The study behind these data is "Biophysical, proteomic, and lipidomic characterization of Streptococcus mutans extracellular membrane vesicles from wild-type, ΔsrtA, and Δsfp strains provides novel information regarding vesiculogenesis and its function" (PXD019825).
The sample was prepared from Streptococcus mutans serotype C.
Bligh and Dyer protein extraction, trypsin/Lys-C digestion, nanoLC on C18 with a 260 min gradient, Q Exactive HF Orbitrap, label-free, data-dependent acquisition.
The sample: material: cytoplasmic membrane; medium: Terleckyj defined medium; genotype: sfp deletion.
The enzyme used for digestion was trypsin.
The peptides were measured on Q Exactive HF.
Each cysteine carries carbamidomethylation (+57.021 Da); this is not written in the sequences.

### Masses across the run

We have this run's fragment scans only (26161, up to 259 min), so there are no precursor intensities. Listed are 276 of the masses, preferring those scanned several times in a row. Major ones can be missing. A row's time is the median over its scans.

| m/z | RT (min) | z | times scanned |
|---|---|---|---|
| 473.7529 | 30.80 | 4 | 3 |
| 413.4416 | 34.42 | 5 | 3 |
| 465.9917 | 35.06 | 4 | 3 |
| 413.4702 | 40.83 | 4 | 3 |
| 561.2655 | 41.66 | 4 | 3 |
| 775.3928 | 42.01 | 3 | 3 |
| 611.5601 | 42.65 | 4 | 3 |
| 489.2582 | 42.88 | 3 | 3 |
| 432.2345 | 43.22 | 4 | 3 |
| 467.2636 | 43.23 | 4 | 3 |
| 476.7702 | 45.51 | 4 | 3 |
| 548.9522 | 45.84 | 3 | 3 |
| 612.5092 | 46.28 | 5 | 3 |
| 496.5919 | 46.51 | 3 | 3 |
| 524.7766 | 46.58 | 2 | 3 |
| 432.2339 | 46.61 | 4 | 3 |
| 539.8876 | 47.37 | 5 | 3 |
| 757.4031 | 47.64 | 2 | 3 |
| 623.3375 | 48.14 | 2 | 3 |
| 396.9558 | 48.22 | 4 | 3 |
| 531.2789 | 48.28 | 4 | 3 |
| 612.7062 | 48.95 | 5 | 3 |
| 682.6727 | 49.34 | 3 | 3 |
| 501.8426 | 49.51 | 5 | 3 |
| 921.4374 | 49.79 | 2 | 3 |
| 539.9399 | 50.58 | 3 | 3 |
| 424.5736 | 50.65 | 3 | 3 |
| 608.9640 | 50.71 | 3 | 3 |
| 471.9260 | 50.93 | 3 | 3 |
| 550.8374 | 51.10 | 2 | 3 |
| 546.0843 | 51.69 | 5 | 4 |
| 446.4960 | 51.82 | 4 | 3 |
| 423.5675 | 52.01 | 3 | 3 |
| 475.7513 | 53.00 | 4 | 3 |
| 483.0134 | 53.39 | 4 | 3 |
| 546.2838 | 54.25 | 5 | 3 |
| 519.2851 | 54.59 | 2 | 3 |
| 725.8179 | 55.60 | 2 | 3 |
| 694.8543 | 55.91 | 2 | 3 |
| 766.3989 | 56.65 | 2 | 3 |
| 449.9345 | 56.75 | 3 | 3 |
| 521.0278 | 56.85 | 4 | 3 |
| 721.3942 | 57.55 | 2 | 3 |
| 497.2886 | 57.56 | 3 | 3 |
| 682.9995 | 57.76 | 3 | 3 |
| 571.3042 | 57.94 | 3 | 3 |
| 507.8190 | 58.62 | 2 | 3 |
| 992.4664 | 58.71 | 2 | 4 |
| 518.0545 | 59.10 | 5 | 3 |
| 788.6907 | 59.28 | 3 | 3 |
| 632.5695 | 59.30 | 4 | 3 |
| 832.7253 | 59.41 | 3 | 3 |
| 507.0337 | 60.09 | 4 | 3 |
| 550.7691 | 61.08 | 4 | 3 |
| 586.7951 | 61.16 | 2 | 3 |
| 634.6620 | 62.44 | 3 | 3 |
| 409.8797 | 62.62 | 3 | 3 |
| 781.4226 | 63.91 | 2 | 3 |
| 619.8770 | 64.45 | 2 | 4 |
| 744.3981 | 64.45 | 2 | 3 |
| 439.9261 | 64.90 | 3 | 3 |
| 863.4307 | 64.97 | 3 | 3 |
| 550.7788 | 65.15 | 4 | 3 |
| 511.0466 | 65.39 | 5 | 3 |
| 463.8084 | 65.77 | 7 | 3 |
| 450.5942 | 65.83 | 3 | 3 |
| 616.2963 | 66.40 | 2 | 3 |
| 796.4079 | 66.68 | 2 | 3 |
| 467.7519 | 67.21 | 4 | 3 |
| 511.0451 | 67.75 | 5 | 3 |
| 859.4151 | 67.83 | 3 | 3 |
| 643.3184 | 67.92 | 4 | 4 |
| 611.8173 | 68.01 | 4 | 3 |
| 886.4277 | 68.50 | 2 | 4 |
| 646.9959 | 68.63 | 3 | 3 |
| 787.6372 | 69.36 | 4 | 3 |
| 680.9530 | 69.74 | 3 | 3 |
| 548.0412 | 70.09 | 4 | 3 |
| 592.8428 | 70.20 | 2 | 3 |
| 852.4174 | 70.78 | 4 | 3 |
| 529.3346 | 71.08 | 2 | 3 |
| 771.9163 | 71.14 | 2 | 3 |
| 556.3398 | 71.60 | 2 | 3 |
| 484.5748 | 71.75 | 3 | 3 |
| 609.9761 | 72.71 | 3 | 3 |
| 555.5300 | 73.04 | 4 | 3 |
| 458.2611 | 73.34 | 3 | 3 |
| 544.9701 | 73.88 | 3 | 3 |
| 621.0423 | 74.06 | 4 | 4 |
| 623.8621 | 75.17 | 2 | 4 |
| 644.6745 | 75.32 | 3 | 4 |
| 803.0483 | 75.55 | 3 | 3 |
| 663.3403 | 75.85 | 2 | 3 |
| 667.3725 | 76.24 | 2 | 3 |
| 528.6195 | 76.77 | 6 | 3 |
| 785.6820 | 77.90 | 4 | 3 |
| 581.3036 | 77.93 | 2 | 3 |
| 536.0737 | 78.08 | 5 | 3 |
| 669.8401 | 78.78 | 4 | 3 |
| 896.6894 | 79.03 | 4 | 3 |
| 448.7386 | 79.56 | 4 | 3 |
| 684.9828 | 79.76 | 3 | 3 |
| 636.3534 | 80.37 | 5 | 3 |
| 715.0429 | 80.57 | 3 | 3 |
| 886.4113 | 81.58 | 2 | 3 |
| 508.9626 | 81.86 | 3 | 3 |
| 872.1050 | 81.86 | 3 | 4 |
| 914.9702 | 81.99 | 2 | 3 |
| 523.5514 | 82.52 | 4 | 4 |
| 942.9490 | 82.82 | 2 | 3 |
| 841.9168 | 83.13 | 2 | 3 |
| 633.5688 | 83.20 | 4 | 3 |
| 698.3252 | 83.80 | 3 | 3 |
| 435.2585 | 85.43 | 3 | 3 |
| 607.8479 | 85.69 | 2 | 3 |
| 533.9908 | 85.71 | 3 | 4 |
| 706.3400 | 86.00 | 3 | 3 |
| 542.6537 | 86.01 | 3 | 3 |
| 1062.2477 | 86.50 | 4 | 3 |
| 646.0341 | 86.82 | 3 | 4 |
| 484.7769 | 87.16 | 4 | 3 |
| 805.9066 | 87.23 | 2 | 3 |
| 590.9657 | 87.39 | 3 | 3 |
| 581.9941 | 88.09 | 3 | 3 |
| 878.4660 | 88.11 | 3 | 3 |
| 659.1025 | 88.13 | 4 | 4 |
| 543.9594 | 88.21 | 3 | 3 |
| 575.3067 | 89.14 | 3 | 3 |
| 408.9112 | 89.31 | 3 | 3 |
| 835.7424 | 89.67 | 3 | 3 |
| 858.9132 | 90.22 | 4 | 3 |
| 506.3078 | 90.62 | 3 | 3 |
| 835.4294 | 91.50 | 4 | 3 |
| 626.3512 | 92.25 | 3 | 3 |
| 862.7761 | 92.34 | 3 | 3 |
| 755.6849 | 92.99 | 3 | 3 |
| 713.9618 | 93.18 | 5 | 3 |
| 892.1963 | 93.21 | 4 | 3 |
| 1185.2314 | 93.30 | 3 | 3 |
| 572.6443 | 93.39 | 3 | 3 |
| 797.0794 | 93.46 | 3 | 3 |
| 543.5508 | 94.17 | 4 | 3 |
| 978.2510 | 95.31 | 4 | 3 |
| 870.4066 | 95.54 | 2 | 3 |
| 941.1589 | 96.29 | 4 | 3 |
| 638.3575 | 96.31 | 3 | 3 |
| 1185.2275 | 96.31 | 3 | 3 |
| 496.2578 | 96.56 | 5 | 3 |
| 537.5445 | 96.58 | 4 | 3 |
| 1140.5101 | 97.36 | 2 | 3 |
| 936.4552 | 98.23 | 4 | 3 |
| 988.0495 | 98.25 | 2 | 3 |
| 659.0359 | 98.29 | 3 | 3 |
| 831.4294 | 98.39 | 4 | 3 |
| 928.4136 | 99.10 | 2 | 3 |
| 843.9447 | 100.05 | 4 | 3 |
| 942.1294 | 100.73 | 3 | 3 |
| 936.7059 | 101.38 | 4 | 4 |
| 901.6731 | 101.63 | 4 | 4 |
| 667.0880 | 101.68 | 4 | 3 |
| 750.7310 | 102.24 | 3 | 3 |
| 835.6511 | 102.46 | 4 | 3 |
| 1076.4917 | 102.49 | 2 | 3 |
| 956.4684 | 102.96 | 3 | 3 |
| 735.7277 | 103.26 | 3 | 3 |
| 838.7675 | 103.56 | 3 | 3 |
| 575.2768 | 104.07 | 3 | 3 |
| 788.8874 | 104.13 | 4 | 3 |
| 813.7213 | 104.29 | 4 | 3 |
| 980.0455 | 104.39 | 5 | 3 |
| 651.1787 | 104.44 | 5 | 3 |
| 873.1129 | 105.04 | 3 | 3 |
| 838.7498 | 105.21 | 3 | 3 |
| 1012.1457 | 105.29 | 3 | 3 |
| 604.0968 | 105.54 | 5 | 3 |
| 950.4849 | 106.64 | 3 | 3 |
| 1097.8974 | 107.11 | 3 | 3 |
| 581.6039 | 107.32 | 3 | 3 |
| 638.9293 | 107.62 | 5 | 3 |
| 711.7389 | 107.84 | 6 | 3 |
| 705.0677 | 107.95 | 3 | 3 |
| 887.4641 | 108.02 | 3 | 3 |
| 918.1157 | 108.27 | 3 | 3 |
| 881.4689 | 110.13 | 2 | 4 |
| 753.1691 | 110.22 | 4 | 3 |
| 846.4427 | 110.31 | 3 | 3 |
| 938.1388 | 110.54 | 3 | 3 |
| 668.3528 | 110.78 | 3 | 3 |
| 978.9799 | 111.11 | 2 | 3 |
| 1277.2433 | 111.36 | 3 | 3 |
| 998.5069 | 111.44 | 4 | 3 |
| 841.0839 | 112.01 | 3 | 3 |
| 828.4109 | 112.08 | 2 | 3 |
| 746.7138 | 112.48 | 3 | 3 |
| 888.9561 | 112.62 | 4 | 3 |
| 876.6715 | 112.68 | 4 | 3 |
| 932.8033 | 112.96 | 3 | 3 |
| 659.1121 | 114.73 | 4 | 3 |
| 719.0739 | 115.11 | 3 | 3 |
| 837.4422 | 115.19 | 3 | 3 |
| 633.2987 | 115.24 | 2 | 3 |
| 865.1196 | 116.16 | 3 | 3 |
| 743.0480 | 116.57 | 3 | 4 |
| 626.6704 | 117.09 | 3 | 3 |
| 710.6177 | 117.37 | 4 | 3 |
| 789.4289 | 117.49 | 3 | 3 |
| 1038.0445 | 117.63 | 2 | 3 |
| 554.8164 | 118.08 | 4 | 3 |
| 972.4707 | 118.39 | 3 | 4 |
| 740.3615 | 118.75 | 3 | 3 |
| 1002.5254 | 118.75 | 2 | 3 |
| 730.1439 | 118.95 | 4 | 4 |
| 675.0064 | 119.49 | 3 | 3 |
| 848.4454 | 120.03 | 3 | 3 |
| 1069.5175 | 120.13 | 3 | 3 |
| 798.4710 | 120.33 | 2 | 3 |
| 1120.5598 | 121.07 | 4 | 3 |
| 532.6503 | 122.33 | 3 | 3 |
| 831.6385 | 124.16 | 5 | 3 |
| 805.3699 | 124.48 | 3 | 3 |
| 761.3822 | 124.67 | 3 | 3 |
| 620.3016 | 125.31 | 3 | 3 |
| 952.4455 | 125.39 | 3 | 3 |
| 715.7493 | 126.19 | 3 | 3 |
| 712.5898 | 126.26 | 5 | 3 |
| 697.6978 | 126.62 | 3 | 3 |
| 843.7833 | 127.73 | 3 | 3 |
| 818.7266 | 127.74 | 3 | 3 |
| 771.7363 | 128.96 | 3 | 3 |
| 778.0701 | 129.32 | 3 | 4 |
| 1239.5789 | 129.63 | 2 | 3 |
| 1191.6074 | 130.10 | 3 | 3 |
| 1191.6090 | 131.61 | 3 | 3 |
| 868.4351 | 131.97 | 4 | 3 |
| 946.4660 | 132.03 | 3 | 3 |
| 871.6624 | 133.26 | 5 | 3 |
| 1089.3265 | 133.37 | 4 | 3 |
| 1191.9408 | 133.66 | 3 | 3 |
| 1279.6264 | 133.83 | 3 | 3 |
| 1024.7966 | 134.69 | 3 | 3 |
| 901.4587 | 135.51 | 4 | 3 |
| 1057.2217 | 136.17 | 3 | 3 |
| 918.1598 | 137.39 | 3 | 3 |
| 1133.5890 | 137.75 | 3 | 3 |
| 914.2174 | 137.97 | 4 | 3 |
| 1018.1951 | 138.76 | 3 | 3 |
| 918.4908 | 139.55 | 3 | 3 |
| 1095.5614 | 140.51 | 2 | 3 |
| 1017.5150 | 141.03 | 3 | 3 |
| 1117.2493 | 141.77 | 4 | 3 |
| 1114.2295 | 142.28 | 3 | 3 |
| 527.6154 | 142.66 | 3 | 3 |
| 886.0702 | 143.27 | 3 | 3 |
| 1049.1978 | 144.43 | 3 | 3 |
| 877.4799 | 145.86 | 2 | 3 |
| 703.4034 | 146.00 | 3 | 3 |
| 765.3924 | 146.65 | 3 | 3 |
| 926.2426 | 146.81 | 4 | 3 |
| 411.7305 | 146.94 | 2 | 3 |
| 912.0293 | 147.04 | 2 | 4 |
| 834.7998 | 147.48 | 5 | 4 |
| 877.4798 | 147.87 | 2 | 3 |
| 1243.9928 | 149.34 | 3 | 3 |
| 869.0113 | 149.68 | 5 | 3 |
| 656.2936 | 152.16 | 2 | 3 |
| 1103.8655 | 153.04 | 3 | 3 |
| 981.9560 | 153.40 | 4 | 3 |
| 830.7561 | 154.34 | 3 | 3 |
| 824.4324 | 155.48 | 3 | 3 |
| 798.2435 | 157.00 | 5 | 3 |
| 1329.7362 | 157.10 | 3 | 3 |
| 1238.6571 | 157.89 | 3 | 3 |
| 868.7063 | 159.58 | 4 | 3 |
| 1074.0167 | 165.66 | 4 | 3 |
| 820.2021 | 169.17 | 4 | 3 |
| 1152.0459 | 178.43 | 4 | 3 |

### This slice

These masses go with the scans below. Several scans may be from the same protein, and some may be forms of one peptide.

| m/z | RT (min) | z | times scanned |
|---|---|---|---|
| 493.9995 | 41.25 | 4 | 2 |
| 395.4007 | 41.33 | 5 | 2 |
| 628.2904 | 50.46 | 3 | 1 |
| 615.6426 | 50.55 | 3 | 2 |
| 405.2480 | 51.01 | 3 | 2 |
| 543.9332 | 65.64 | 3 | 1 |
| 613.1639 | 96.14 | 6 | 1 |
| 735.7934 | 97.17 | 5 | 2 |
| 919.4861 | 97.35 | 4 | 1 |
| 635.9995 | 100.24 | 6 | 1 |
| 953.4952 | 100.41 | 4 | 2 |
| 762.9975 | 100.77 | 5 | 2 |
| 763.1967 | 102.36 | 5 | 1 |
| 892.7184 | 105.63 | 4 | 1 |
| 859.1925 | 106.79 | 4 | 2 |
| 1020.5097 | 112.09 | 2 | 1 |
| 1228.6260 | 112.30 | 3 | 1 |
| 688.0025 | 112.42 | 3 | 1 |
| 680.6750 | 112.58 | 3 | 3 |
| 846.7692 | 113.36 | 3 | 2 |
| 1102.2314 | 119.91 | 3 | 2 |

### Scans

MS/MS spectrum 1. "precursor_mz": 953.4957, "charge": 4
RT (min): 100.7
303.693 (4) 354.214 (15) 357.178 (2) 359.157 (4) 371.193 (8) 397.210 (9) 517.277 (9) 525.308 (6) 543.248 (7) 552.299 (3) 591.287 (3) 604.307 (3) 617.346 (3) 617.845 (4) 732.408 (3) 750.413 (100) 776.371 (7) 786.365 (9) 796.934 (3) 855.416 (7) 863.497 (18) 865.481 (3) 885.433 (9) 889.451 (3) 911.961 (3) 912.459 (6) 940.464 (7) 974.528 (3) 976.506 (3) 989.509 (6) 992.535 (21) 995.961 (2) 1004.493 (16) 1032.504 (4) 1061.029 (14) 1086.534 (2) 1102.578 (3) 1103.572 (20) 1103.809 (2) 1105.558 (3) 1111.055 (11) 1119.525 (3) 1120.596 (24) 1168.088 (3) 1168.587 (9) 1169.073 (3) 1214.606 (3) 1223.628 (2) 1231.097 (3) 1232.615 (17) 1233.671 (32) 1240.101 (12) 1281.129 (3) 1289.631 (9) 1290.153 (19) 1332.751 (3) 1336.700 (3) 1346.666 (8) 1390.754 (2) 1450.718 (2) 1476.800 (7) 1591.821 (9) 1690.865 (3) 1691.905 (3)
Sequence: KDPSTAADVFSLPHDQLGQLVDSGVIQEIPQKYSK - 99%
Annotation:
354.21	int PQK
357.18	int DQL
359.16	int TAAD
371.19	int IQE
397.21	y3
517.28	int PQKY
525.31	y4
552.30	y9-NH3++
591.29	int PHDQL
604.31	int PQKYS
617.35	y10++
617.85	y10++ isotope
732.41	y6-H2O
750.41	y6
786.37	b8
855.42	b16++
863.50	y7
885.43	b9
911.96	b17++
912.46	b17++ isotope
940.46	b18++
974.53	y8-H2O
992.54	y8
995.96	b19-NH3++
1004.49	b19++
1032.50	b10
1061.03	b20++
1102.58	y9-H2O
1103.57	y9-NH3
1119.53	b11
1120.60	y9
1168.09	b22++
1214.61	b12-H2O
1231.10	b24-H2O++
1232.62	b12
1233.67	y10
1240.10	b24++
1281.13	b25-NH3++
1289.63	b25++
1290.15	y23++
1332.75	y11
1476.80	y13
1591.82	y14

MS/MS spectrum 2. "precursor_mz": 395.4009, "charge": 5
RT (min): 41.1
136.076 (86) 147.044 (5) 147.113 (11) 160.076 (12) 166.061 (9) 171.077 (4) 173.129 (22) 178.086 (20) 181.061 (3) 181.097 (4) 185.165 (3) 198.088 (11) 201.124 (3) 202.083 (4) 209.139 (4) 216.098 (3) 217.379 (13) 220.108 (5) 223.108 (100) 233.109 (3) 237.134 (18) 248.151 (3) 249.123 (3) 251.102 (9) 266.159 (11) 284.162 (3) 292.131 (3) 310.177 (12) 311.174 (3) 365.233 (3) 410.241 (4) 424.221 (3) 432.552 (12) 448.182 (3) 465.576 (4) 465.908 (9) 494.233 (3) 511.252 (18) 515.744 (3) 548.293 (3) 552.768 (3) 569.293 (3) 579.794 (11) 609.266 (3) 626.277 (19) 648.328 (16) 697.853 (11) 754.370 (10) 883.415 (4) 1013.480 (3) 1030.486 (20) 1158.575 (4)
Sequence: SYQSIVHKFEKDSNYK - 99%
Annotation:
136.08	imm(Y)
147.11	y1
173.13	int SI-CO
198.09	int QS-H2O
201.12	int SI
202.08	int SN
209.14	int VH-CO
216.10	int QS
223.11	a2
237.13	int VH
251.10	b2
266.16	int HK
292.13	int YQ
310.18	y2
424.22	y3
432.55	y10+++
448.18	b4-H2O
465.58	y11+++
494.23	y4-NH3
511.25	y4
515.74	y8++
579.79	y9++
626.28	y5
648.33	y10++
697.85	y11++
754.37	y6
883.42	y7
1030.49	y8
1158.58	y9

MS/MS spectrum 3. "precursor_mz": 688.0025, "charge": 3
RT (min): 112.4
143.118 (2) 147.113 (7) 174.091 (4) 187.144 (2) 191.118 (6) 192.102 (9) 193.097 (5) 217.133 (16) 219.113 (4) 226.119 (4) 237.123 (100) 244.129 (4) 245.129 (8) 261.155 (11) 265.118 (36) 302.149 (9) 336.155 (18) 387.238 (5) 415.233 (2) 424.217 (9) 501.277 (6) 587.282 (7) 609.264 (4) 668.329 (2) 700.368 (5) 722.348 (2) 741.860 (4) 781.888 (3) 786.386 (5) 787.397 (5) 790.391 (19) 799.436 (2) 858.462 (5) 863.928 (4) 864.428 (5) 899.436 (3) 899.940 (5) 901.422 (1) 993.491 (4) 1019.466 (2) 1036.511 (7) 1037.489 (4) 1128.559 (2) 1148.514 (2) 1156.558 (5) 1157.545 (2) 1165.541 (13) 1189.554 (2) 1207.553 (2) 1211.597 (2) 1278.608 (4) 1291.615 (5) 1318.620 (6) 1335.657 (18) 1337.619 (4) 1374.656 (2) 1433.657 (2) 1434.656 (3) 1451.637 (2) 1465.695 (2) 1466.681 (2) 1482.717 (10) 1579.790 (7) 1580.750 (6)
Sequence: TYAFPFGIESQVLYYNK with a sodium ion in place of a proton (+21.982 Da); the site is not settled - 90%
Annotation:
147.11	y1
191.12	int AF-CO
217.13	int FP-CO
219.11	int AF
237.12	a2
244.13	y2-NH3
245.13	int FP
261.16	y2
265.12	b2
302.15	int PFG
336.16	b3
415.23	int PFGI
424.22	y3
587.28	y4
668.33	y11++
700.37	y5
741.86	y12++
781.89	y13-NH3++
790.39	y13++
799.44	y6
863.93	y14++
864.43	y14++ isotope
899.44	y15++
899.94	y15++ isotope
1148.51	y9-NH3
1165.54	y9
1318.62	y11-NH3
1335.66	y11
1465.70	y12-NH3
1482.72	y12
1579.79	y13

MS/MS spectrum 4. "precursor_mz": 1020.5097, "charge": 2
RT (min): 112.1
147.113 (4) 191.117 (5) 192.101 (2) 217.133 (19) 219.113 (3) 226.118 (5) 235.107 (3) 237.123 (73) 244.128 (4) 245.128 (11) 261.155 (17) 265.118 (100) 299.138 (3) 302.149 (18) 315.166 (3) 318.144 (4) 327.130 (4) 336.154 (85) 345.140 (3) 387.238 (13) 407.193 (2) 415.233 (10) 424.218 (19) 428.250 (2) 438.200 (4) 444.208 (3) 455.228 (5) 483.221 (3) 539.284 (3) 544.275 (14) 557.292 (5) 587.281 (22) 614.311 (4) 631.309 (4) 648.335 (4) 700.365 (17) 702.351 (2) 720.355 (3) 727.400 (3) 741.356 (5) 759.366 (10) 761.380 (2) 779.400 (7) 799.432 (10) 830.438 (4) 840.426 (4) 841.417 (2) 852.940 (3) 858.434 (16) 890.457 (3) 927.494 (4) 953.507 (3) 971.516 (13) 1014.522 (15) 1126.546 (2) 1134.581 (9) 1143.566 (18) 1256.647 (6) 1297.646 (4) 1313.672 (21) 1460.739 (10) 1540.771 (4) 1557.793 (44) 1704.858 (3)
Compared with scan 3, this peptide measures about 21.98 Da lighter. The peaks in common include that scan's b2, b3, y1, y2, y3, y4, y5 and y6. Shifted by that mass, divided by the ion's charge: that scan's y9 to 1143.57, y11 to 1313.67, y12 to 1460.74, y13 to 1557.79, y13++ to 779.40.
Sequence: TYAFPFGIESQVLYYNK - 99%
Annotation:
147.11	y1
191.12	int AF-CO
217.13	int FP-CO
219.11	int AF
235.11	int YA
237.12	a2
244.13	y2-NH3
245.13	int FP
261.16	y2
265.12	b2
302.15	int PFG
315.17	int SQV
318.14	b3-H2O
327.13	int ESQ-H2O
336.15	b3
345.14	int ESQ
407.19	y3-NH3
415.23	int PFGI
424.22	y3
428.25	int SQVL
444.21	int ESQV
455.23	a4
483.22	b4
539.28	int VLYY
544.28	int PFGIE
587.28	y4
631.31	int PFGIES
648.34	y11-H2O++
700.37	y5
779.40	y13++
799.43	y6
852.94	y14++
927.49	y7
1014.52	y8
1126.55	y9-NH3
1143.57	y9
1256.65	y10
1313.67	y11
1460.74	y12
1540.77	y13-NH3
1557.79	y13
1704.86	y14

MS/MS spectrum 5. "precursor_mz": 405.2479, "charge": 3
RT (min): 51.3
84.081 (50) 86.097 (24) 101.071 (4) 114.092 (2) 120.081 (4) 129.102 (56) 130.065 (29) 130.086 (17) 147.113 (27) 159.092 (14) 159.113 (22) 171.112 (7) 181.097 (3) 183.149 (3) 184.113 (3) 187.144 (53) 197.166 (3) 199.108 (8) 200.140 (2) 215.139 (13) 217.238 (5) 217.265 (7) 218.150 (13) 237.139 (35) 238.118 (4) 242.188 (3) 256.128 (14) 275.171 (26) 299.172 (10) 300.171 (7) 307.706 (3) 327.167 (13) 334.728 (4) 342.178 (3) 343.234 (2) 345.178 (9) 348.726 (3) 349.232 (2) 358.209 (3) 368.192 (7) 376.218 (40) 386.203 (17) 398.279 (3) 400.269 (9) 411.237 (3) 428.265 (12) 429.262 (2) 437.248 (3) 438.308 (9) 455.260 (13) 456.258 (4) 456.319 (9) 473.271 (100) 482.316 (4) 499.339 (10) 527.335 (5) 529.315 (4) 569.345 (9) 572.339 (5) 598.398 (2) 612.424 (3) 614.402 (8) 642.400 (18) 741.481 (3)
Sequence: TIKLWVPTGAK - 99%
Annotation:
84.08	imm(K-NH3)
86.10	imm(L/I)
129.10	y1-H2O
130.09	y1-NH3
147.11	y1
159.09	imm(W)
171.11	int PT-CO
181.10	int PT-H2O
187.14	a2
199.11	int PT
200.14	y2-H2O
215.14	b2
218.15	y2
237.14	y5++
238.12	int PTG-H2O
242.19	int IK
256.13	int PTG
275.17	y3
300.17	int LW
327.17	int PTGA
343.23	b3
358.21	y4-H2O
376.22	y4
428.27	int KLW
438.31	b4-H2O
455.26	y5-H2O
456.32	b4
473.27	y5
527.34	int KLWV
572.34	y6
614.40	a5
642.40	b5

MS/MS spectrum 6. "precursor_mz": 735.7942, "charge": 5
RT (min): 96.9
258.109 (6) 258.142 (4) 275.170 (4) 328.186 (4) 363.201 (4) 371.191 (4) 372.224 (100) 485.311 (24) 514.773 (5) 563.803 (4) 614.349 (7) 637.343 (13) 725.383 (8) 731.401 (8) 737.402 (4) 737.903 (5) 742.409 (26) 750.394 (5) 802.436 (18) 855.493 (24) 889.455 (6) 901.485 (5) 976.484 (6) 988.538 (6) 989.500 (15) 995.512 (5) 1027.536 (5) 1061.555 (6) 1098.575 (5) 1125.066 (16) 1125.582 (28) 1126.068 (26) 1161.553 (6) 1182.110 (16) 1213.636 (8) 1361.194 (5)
Sequence: IKKDPSTAADVFSLPHDQ(deam)LGQLVDSGVIQEIPQK - 40%; else IKKDPSTAADVFSLPHDQLGQLVDSGVIQEIPQK with an M+1 precursor - 35%; else IKKDPSTAADVFSLPHDQLGQ(deam)LVDSGVIQEIPQK - 10%; else something else - 15%
Annotation for the leading candidate:
258.11	int QE
258.14	y2-NH3
275.17	y2
328.19	int LVD
363.20	y6-NH3++
371.19	int IQE
372.22	y3
485.31	b4
563.80	b11++
614.35	y5
637.34	b12++
725.38	y6-NH3
737.40	b14++
737.90	b14++ isotope
742.41	y6
855.49	y7
976.48	b18++
1027.54	b10
1061.56	b20++
1125.58	b21++
1182.11	b22++
1213.64	y11
1361.19	b26++

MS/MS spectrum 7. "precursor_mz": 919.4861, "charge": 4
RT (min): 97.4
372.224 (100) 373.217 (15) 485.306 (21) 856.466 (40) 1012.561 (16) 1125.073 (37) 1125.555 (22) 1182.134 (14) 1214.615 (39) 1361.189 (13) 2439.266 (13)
Sequence: IKKDPSTAADVFSLPHDQLGQLVDSGVIQ(deam)EIPQK - 55%; else something else - 45%
Annotation:
372.22	y3
485.31	b4
856.47	y7
1012.56	y9
1125.07	b21++
1214.62	y11

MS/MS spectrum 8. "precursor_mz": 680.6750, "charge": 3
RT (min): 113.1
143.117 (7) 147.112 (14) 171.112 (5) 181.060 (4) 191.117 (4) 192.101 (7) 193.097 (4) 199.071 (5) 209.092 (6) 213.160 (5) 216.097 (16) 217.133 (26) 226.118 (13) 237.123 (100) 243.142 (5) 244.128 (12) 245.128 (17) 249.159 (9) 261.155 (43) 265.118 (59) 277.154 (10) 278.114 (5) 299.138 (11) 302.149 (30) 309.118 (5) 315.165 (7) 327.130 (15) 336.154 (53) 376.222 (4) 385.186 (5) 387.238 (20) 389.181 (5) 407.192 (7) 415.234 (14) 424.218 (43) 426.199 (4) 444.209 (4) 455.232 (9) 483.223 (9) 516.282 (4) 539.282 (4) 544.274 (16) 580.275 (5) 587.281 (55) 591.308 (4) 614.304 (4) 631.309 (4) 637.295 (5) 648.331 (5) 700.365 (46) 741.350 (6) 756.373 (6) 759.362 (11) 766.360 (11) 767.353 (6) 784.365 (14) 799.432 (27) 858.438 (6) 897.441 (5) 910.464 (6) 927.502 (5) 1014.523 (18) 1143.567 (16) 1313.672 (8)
The same neutral mass as scan 4, in a different charge state. Shared peaks include that scan's y2, y3, y4, y5, y6, y8, y9 and y11.
Sequence: TYAFPFGIESQVLYYNK - 99%
Annotation:
143.12	int GI-CO
147.11	y1
171.11	int GI
213.16	int VL
216.10	int SQ
217.13	int FP-CO
237.12	a2
243.14	y2-H2O
244.13	y2-NH3
245.13	int FP
249.16	int LY-CO
261.16	y2
265.12	b2
277.15	int LY
278.11	int YN
299.14	int YY-CO
302.15	int PFG
315.17	int SQV
327.13	int YY
336.15	b3
376.22	int VLY
407.19	y3-NH3
415.23	int PFGI
424.22	y3
444.21	int ESQV
483.22	b4
539.28	int VLYY
544.27	int PFGIE
580.28	b5
587.28	y4
631.31	int PFGIES
648.33	y11-H2O++
700.37	y5
756.37	a7
766.36	b7-H2O
784.37	b7
799.43	y6
897.44	b8
910.46	y7-NH3
1014.52	y8
1143.57	y9
1313.67	y11

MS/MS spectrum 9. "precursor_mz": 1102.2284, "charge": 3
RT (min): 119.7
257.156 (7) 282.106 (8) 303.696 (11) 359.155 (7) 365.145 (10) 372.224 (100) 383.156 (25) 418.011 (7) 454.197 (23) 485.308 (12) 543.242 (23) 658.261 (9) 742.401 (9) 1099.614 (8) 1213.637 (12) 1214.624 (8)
Sequence: DPSTAADVFSLPHDQLGQLVDSGVIQEIPQK - 60%; else something else - 40%
Annotation:
282.11	b3-H2O
359.16	int TAAD
372.22	y3
383.16	b4-H2O
454.20	b5-H2O
485.31	y4
543.24	b6
658.26	b7
742.40	y6
1213.64	y11

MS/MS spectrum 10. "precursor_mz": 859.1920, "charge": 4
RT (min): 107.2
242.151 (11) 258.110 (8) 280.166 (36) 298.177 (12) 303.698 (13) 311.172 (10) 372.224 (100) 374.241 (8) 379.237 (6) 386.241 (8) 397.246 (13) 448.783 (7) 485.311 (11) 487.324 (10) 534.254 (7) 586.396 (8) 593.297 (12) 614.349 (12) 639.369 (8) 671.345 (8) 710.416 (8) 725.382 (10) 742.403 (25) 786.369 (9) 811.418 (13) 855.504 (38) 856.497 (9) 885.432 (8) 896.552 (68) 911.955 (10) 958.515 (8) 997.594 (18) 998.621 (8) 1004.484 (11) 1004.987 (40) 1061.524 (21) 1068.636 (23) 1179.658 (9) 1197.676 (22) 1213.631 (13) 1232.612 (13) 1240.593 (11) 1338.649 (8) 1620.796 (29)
Against scan 1, this peptide measures about 377.21 Da lighter. Recurring here: that scan's b8, b9, b12 and b17++.
Sequence: KDPSTAADVFSLPHDQLGQ(deam)LVDSGVIQEIPQK - 75%; else KDPSTAADVFSLPHDQ(deam)LGQLVDSGVIQEIPQK - 10%; else something else - 15%
Annotation for the leading candidate:
242.15	int QL
258.11	int QE
280.17	int SLP-H2O
298.18	int SLP
372.22	y3
485.31	y4
614.35	y5
671.35	b7
725.38	y6-NH3
742.40	y6
786.37	b8
855.50	y7
885.43	b9
911.96	b17++
1004.99	b19++
1061.52	b20++
1213.63	y11
1232.61	b12
1240.59	b24++

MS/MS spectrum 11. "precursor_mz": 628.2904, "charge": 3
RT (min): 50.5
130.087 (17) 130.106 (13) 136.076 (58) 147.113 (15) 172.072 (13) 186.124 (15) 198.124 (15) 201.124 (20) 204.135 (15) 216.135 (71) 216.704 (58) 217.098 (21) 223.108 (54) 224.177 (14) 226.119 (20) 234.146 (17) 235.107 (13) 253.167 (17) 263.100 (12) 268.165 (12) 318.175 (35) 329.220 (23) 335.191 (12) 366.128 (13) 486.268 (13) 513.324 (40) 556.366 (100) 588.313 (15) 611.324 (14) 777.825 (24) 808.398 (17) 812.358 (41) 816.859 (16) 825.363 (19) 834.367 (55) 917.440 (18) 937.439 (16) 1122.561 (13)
Sequence: SKLSADDVTSYETITSK with a calcium ion in place of two protons (+37.947 Da) (unlocalised) - 40%; else something else - 60%
Annotation:
130.09	y1-NH3
136.08	imm(Y)
147.11	y1
198.12	b2-H2O
216.14	b2
234.15	y2
329.22	b3
335.19	y3
777.83	y14++
816.86	b15-NH3++
825.36	b15++
834.37	y15++

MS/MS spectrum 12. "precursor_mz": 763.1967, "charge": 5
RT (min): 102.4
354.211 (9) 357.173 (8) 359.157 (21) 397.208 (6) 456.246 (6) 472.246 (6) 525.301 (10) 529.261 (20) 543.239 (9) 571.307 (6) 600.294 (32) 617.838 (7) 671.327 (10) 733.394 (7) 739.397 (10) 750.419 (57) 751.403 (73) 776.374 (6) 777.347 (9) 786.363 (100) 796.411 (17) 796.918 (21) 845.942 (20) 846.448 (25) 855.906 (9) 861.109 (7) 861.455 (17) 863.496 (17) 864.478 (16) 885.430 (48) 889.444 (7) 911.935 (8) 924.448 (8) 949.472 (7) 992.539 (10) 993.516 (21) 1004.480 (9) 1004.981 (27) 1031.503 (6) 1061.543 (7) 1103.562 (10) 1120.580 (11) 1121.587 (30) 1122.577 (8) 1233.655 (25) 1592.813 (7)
Against scan 1, the neutral mass is about 0.99 Da heavier. The peaks in common include scan 1's b8, b9, b19++, y3, y4, y6, y7 and y8. Moved by the same mass, divided by the ion's charge: that scan's y9 to 1121.59, y10++ to 617.84, y14 to 1592.81.
Sequence: KDPSTAADVFSLPHDQLGQLVDSGVIQ(deam)EIPQKYSK - 60%; else KDPSTAADVFSLPHDQLGQLVDSGVIQEIPQ(deam)KYSK - 35%
Annotation for the leading candidate:
354.21	int PQK
357.17	int DQL
359.16	int TAAD
397.21	y3
456.25	int QLVD
525.30	y4
529.26	b5
543.24	int PSTAAD
600.29	b6
617.84	y10++
671.33	b7
733.39	y6-NH3
739.40	y13++
750.42	y6
786.36	b8
796.92	y14++
846.45	y15++
863.50	y7
885.43	b9
911.94	b17++
992.54	y8
1004.48	b19++
1103.56	y9-H2O
1121.59	y9
1592.81	y14

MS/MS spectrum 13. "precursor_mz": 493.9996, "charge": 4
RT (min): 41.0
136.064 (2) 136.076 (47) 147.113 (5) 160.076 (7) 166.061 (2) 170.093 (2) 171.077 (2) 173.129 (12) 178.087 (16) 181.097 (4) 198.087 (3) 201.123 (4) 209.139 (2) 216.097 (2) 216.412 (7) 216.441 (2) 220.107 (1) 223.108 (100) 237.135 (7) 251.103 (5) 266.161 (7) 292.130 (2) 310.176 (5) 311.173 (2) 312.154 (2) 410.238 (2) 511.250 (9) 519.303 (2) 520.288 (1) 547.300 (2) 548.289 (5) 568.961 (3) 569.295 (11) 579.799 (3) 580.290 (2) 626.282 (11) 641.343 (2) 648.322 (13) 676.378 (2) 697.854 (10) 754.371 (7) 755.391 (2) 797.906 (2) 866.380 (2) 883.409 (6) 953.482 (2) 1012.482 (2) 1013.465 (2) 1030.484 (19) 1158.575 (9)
The same neutral mass as scan 2, at another charge and at about the same time. Shared peaks include that scan's y5, y6, y7, y8, y9, y9++, y10++ and y11++.
Sequence: SYQSIVHKFEKDSNYK - 99%
Annotation:
136.08	imm(Y)
147.11	y1
173.13	int SI-CO
198.09	int QS-H2O
201.12	int SI
209.14	int VH-CO
216.10	int QS
223.11	a2
237.14	int VH
251.10	b2
266.16	int HK
292.13	int YQ
310.18	y2
511.25	y4
579.80	y9++
626.28	y5
648.32	y10++
697.85	y11++
754.37	y6
797.91	y13++
866.38	y7-NH3
883.41	y7
1012.48	y8-H2O
1013.47	y8-NH3
1030.48	y8
1158.58	y9

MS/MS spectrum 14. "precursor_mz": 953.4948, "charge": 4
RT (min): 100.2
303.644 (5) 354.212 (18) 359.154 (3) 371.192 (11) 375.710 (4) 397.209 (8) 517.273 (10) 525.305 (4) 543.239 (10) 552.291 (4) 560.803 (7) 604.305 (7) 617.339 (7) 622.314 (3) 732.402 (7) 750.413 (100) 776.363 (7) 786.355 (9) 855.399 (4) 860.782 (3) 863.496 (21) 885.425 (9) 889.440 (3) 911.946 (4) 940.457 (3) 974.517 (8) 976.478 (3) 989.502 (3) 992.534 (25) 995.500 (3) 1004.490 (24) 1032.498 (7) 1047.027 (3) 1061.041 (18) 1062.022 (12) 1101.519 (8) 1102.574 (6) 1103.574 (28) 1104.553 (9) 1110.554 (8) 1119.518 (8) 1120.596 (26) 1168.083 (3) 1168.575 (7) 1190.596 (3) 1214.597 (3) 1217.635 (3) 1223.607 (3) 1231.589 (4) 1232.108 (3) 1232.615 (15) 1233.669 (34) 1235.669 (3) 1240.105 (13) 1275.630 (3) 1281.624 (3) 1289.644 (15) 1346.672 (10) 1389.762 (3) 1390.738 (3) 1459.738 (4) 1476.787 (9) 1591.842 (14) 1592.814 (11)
Same precursor as scan 1. Recurring here: that scan's y6, y7, y8, y9, y10, y10++, y13 and y14.
Sequence: KDPSTAADVFSLPHDQLGQLVDSGVIQEIPQKYSK - 99%
Annotation:
354.21	int PQK
359.15	int TAAD
371.19	int IQE
375.71	y6++
397.21	y3
517.27	int PQKY
525.31	y4
543.24	int PSTAAD
552.29	y9-NH3++
560.80	y9++
604.31	int PQKYS
617.34	y10++
732.40	y6-H2O
750.41	y6
786.36	b8
855.40	b16++
863.50	y7
885.43	b9
911.95	b17++
940.46	b18++
974.52	y8-H2O
992.53	y8
995.50	b19-H2O++
1004.49	b19++
1032.50	b10
1061.04	b20++
1101.52	b11-H2O
1102.57	y9-H2O
1103.57	y9-NH3
1110.55	b21++
1119.52	b11
1120.60	y9
1168.08	b22++
1168.58	b22++ isotope
1214.60	b12-H2O
1231.59	b24-NH3++
1232.62	b12
1233.67	y10
1240.11	b24++
1289.64	b25++
1389.76	y12
1476.79	y13
1591.84	y14

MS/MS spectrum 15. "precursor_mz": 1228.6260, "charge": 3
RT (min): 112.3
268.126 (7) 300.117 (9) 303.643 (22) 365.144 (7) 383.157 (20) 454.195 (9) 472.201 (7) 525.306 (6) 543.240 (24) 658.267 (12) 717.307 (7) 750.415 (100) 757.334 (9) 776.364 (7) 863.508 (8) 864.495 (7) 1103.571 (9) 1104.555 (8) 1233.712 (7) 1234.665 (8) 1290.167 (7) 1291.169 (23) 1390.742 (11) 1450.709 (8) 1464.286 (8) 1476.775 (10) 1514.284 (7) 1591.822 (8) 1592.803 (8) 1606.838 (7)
Sequence: DPSTAADVFSLPHDQLGQLVDSGVIQEIPQKYSK with an M+1 precursor - 85%; else something else - 15%
Annotation:
300.12	b3
383.16	b4-H2O
454.20	b5-H2O
472.20	b5
525.31	y4
543.24	b6
658.27	b7
750.42	y6
757.33	b8
863.51	y7
1103.57	y9-NH3
1290.17	y23++
1591.82	y14

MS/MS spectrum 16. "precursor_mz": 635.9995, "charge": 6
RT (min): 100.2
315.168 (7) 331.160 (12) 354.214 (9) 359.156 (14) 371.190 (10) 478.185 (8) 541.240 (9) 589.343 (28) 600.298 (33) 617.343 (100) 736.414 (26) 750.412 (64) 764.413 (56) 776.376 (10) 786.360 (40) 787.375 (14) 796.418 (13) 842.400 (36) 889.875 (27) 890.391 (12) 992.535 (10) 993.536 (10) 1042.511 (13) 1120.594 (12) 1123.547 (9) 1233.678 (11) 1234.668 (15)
Same neutral mass as scan 1, at another charge and at about the same time. Recurring here: scan 1's b8, y6, y8, y9, y10 and y10++.
Sequence: KDPSTAADVFSLPHDQLGQLVDSGVIQEIPQKYSK - 60%; else something else - 40%
Annotation:
331.16	int STAA
354.21	int PQK
359.16	int TAAD
371.19	int IQE
600.30	b6
617.34	y10++
750.41	y6
786.36	b8
796.42	y14++
992.54	y8
993.54	y8 isotope
1120.59	y9
1233.68	y10

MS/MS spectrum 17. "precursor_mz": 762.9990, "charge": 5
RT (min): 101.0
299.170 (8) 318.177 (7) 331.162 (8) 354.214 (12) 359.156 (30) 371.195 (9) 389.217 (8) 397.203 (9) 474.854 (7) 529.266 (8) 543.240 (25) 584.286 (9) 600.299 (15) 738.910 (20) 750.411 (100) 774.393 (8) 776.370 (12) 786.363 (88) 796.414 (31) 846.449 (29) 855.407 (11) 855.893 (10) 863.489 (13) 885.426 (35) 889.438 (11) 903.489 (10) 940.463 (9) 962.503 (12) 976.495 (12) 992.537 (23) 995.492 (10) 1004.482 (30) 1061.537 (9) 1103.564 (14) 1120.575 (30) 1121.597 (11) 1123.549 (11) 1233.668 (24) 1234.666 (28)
The same neutral mass as scan 1, in a different charge state and at about the same time. Shared peaks include scan 1's b16++, b18++, b19++, y3, y6, y7, y8 and y10.
Sequence: KDPSTAADVFSLPHDQLGQLVDSGVIQEIPQKYSK - 90%
Annotation:
299.17	int QLG
318.18	y5-H2O++
331.16	int STAA
354.21	int PQK
359.16	int TAAD
397.20	y3
529.27	b5
543.24	int PSTAAD
600.30	b6
738.91	y13++
750.41	y6
786.36	b8
796.41	y14++
855.41	b16++
863.49	y7
885.43	b9
940.46	b18++
992.54	y8
995.49	b19-H2O++
1004.48	b19++
1103.56	y9-NH3
1233.67	y10
1234.67	y10 isotope

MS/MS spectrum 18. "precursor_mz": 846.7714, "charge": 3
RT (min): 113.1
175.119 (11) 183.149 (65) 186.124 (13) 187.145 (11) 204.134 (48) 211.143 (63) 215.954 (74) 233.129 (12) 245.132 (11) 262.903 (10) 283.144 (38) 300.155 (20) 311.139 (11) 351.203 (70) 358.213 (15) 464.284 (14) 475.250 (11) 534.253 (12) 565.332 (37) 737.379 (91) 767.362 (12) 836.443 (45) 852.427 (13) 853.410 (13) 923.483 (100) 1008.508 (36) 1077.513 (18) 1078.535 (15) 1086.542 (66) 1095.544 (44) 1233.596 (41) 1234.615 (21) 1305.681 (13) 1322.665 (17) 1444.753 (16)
Sequence: FKQVN(deam)AYATAPLFYSVGDTLFGK - 70%; else FKQ(deam)VNAYATAPLFYSVGDTLFGK - 25%
Annotation for the leading candidate:
183.15	int PL-CO
186.12	y2-H2O
204.13	y2
211.14	int PL
283.14	int FY-CO
311.14	int FY
351.20	y3
358.21	int PLF
464.28	y4
565.33	y5
737.38	y7
836.44	y8
852.43	b7
923.48	y9
1078.54	b10-NH3
1086.54	y10
1095.54	b10
1233.60	y11
1305.68	b12

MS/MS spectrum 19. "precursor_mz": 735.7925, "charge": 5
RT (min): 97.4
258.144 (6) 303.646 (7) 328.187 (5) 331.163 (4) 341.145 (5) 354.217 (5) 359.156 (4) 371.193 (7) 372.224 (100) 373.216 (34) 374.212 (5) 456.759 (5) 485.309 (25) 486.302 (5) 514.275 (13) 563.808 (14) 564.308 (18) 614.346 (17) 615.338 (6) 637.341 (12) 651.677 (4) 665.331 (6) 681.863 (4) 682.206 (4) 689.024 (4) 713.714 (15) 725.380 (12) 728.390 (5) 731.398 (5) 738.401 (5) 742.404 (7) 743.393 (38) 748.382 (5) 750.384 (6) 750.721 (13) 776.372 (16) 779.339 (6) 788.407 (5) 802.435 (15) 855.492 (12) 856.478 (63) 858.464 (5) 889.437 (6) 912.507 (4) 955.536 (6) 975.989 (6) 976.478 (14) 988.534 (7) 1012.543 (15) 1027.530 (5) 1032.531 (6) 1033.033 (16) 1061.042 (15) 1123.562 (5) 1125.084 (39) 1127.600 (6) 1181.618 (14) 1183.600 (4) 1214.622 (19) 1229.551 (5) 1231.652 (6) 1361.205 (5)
Sequence: IKKDPSTAADVFSLPHDQLGQLVDSGVIQ(deam)EIPQK - 85%; else something else - 15%
Annotation:
258.14	y2-NH3
328.19	int LVD
359.16	int TAAD
372.22	y3
456.76	b9++
485.31	b4
514.28	b10++
563.81	b11++
564.31	b11++ isotope
614.35	y5
637.34	b12++
725.38	y6-H2O
728.39	b14-H2O++
743.39	y6
750.38	b21+++
750.72	b21+++ isotope
856.48	y7
912.51	b9
955.54	y8
975.99	b18++
1027.53	b10
1032.53	b19++
1061.04	b20++
1125.08	b21++
1181.62	b22++
1214.62	y11

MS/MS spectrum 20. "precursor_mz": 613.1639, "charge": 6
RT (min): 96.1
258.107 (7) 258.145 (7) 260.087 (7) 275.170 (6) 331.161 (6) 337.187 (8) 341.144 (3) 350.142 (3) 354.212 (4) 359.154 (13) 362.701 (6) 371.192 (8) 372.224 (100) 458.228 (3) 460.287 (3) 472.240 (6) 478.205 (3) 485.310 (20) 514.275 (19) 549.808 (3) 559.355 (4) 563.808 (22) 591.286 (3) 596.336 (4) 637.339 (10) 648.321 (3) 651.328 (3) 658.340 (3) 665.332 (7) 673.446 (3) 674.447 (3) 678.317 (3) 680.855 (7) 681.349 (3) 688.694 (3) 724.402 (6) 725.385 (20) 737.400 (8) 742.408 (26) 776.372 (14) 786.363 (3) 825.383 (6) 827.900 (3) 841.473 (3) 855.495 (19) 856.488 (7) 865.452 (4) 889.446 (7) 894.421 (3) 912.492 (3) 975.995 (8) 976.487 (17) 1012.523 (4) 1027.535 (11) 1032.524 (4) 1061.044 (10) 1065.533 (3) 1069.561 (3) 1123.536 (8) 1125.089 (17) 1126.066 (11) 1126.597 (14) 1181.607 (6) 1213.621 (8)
Compared with scan 19, this peptide measures about 0.99 Da lighter. The peaks in common include scan 19's b11++, b12++, b18++, b19++, b20++, b21++, b22++ and y3. Shifted by that mass: that scan's y6 to 742.41, y7 to 855.50, y11 to 1213.62.
Sequence: IKKDPSTAADVFSLPHDQLGQLVDSGVIQEIPQK - 99%
Annotation:
258.11	int QE
258.15	y2-NH3
260.09	int DSG
275.17	y2
331.16	int STAA
350.14	int PHD
354.21	y3-H2O
359.15	int TAAD
362.70	y6-H2O++
371.19	int IQE
372.22	y3
478.21	int PHDQ
485.31	b4
514.28	b10++
549.81	y10++
563.81	b11++
591.29	int PHDQL
596.34	y5-H2O
637.34	b12++
680.86	b13++
688.69	b19+++
724.40	y6-H2O
725.39	y6-NH3
737.40	b14++
742.41	y6
841.47	b8
855.50	y7
976.00	b18++
1027.54	b10
1032.52	b19++
1061.04	b20++
1125.09	b21++
1126.60	b11
1181.61	b22++
1213.62	y11

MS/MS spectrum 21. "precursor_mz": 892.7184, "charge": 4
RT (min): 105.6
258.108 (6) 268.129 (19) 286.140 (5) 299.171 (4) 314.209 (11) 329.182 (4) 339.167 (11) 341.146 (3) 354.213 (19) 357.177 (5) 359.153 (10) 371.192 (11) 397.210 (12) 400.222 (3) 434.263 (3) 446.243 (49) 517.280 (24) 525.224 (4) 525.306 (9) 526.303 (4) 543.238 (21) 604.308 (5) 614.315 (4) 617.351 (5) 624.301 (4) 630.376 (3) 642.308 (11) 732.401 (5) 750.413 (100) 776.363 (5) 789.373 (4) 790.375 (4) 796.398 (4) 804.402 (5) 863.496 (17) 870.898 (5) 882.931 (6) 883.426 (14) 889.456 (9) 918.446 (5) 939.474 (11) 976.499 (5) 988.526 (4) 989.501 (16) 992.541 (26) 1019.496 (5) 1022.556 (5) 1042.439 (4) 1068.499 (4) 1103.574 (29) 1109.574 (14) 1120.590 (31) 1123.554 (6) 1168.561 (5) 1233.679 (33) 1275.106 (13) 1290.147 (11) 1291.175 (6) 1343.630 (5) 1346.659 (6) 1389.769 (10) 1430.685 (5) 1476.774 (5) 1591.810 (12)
Compared with scan 14, this peptide measures about 243.11 Da lighter. The peaks in common include that scan's y6, y7, y8, y9, y10, y10++, y12 and y14. Shifted by that mass, divided by the ion's charge: scan 14's b8 to 543.24 (b6 here), b9 to 642.31 (b7 here), b12 to 989.50 (b10 here), b19++ to 882.93 (b17++ here), b20++ to 939.47 (b18++ here).
Sequence: PSTAADVFSLPHDQLGQLVDSGVIQEIPQKYSK - 99%
Annotation:
258.11	int QE
268.13	b3-H2O
286.14	b3
299.17	int QLG
329.18	a4
339.17	b4-H2O
354.21	int PQK
357.18	b4
359.15	int TAAD
371.19	int IQE
397.21	y3
517.28	int PQKY
525.22	b6-H2O
525.31	y4
543.24	b6
604.31	int PQKYS
614.32	a7
617.35	y10++
624.30	b7-H2O
642.31	b7
732.40	y6-H2O
750.41	y6
789.37	b8
790.38	b8 isotope
863.50	y7
882.93	b17++
939.47	b18++
989.50	b10
992.54	y8
1103.57	y9-NH3
1120.59	y9
1233.68	y10
1389.77	y12
1591.81	y14

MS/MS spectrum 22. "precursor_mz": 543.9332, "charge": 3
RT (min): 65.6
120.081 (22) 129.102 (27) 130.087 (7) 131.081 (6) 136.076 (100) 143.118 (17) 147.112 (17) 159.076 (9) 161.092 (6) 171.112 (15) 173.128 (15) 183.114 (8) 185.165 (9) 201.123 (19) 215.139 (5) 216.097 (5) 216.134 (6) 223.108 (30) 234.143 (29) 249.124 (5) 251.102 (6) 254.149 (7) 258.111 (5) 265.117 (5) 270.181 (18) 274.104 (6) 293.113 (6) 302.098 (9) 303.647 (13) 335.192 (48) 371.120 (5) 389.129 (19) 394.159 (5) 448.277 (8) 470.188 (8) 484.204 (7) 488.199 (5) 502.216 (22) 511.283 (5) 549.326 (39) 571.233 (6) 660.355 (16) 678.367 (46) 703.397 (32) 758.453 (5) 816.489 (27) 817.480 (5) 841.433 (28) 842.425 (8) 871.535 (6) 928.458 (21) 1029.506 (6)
Sequence: LSADDVTSYETITSK - 99%
Annotation:
129.10	y1-H2O
130.09	y1-NH3
131.08	int SA-CO
136.08	imm(Y)
147.11	y1
159.08	int SA
173.13	a2
183.11	b2-H2O
201.12	b2
215.14	int TI
216.13	y2-H2O
223.11	int SY-CO
234.14	y2
251.10	int SY
254.15	b3-H2O
265.12	int YE-CO
274.10	int SAD
293.11	int YE
302.10	int ADD
335.19	y3
389.13	int SADD
394.16	int YET
448.28	y4
484.20	b5-H2O
502.22	b5
549.33	y5
660.36	y6-H2O
678.37	y6
841.43	y7
928.46	y8
1029.51	y9

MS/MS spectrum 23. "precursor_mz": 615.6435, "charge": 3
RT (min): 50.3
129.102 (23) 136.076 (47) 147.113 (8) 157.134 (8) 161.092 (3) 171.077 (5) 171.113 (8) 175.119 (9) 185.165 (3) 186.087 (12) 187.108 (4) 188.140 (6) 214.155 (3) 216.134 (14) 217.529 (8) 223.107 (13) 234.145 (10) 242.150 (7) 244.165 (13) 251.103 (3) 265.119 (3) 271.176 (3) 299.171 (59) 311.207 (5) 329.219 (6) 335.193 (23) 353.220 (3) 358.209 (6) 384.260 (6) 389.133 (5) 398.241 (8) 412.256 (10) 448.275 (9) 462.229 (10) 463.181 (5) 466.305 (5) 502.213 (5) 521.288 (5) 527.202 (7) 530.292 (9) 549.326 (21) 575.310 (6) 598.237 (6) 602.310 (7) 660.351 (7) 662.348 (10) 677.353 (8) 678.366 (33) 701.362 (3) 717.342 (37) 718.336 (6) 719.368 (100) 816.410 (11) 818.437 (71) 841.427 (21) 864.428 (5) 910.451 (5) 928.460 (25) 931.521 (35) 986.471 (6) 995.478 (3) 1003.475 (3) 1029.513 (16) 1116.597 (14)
Against scan 22, the neutral mass is about 215.13 Da heavier. The peaks in common include scan 22's y2, y3, y4, y5, y6, y7, y8 and y9. Moved by the same mass: that scan's b5 to 717.34 (b7 here).
Sequence: SKLSADDVTSYETITSK - 99%
Annotation:
129.10	y1-H2O
136.08	imm(Y)
147.11	y1
188.14	a2
216.13	b2
234.15	y2
311.21	b3-H2O
329.22	b3
335.19	y3
389.13	int SADD
398.24	b4-H2O
448.28	y4
549.33	y5
602.31	b6
660.35	y6-H2O
678.37	y6
717.34	b7
816.41	b8
841.43	y7
910.45	y8-H2O
928.46	y8
986.47	b10-H2O
1029.51	y9

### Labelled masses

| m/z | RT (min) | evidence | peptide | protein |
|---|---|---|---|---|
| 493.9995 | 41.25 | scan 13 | SYQSIVHKFEKDSNYK | malX |
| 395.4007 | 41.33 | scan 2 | SYQSIVHKFEKDSNYK | malX |
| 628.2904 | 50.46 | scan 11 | SKLSADDVTSYETITSK, carrying a calcium ion in place of two protons (+37.947 Da) at an undetermined site (only a guess) | malX, if the peptide is right |
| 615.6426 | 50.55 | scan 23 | SKLSADDVTSYETITSK | malX |
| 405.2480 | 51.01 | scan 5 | TIKLWVPTGAK | malX |
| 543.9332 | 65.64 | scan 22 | LSADDVTSYETITSK | malX |
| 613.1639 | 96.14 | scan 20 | IKKDPSTAADVFSLPHDQLGQLVDSGVIQEIPQK | malX |
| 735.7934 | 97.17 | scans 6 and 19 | IKKDPSTAADVFSLPHDQLGQLVDSGVIQ(deam)EIPQK | malX |
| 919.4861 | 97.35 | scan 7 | IKKDPSTAADVFSLPHDQLGQLVDSGVIQ(deam)EIPQK (uncertain) | malX, if the peptide is right |
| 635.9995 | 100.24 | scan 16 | KDPSTAADVFSLPHDQLGQLVDSGVIQEIPQKYSK (uncertain) | malX, if the peptide is right |
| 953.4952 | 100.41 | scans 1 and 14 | KDPSTAADVFSLPHDQLGQLVDSGVIQEIPQKYSK | malX |
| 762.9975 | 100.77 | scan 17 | KDPSTAADVFSLPHDQLGQLVDSGVIQEIPQKYSK | malX |
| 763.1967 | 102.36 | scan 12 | KDPSTAADVFSLPHDQLGQLVDSGVIQ(deam)EIPQKYSK (site uncertain) | malX |
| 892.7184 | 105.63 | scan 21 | PSTAADVFSLPHDQLGQLVDSGVIQEIPQKYSK | malX |
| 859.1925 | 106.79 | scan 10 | KDPSTAADVFSLPHDQLGQ(deam)LVDSGVIQEIPQK (site uncertain) | malX |
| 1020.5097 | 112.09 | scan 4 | TYAFPFGIESQVLYYNK | malX |
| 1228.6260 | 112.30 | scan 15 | DPSTAADVFSLPHDQLGQLVDSGVIQEIPQKYSK with an M+1 precursor | malX |
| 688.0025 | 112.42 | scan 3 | TYAFPFGIESQVLYYNK and a sodium ion in place of a proton (+21.982 Da), position not fixed by the fragments | malX |
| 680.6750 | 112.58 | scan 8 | TYAFPFGIESQVLYYNK | malX |
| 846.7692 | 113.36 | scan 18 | FKQVN(deam)AYATAPLFYSVGDTLFGK (site uncertain) | malX |
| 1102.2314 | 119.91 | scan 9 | DPSTAADVFSLPHDQLGQLVDSGVIQEIPQK (uncertain) | malX, if the peptide is right |

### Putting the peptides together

- Scans 1, 2, 3, 4, 5, 6, 8, 10, 12, 13, 14, 15, 17, 18, 19, 20, 21, 22 and 23: 11 peptides of Maltose/maltodextrin ABC transporter, sugar-binding protein MalX (malX, Q8DT28). These scans cover residues 38-48, 50-65, 80-116, 136-169 and 176-198 of its 415 residues. Scans 7, 9, 11 and 16 may belong here too.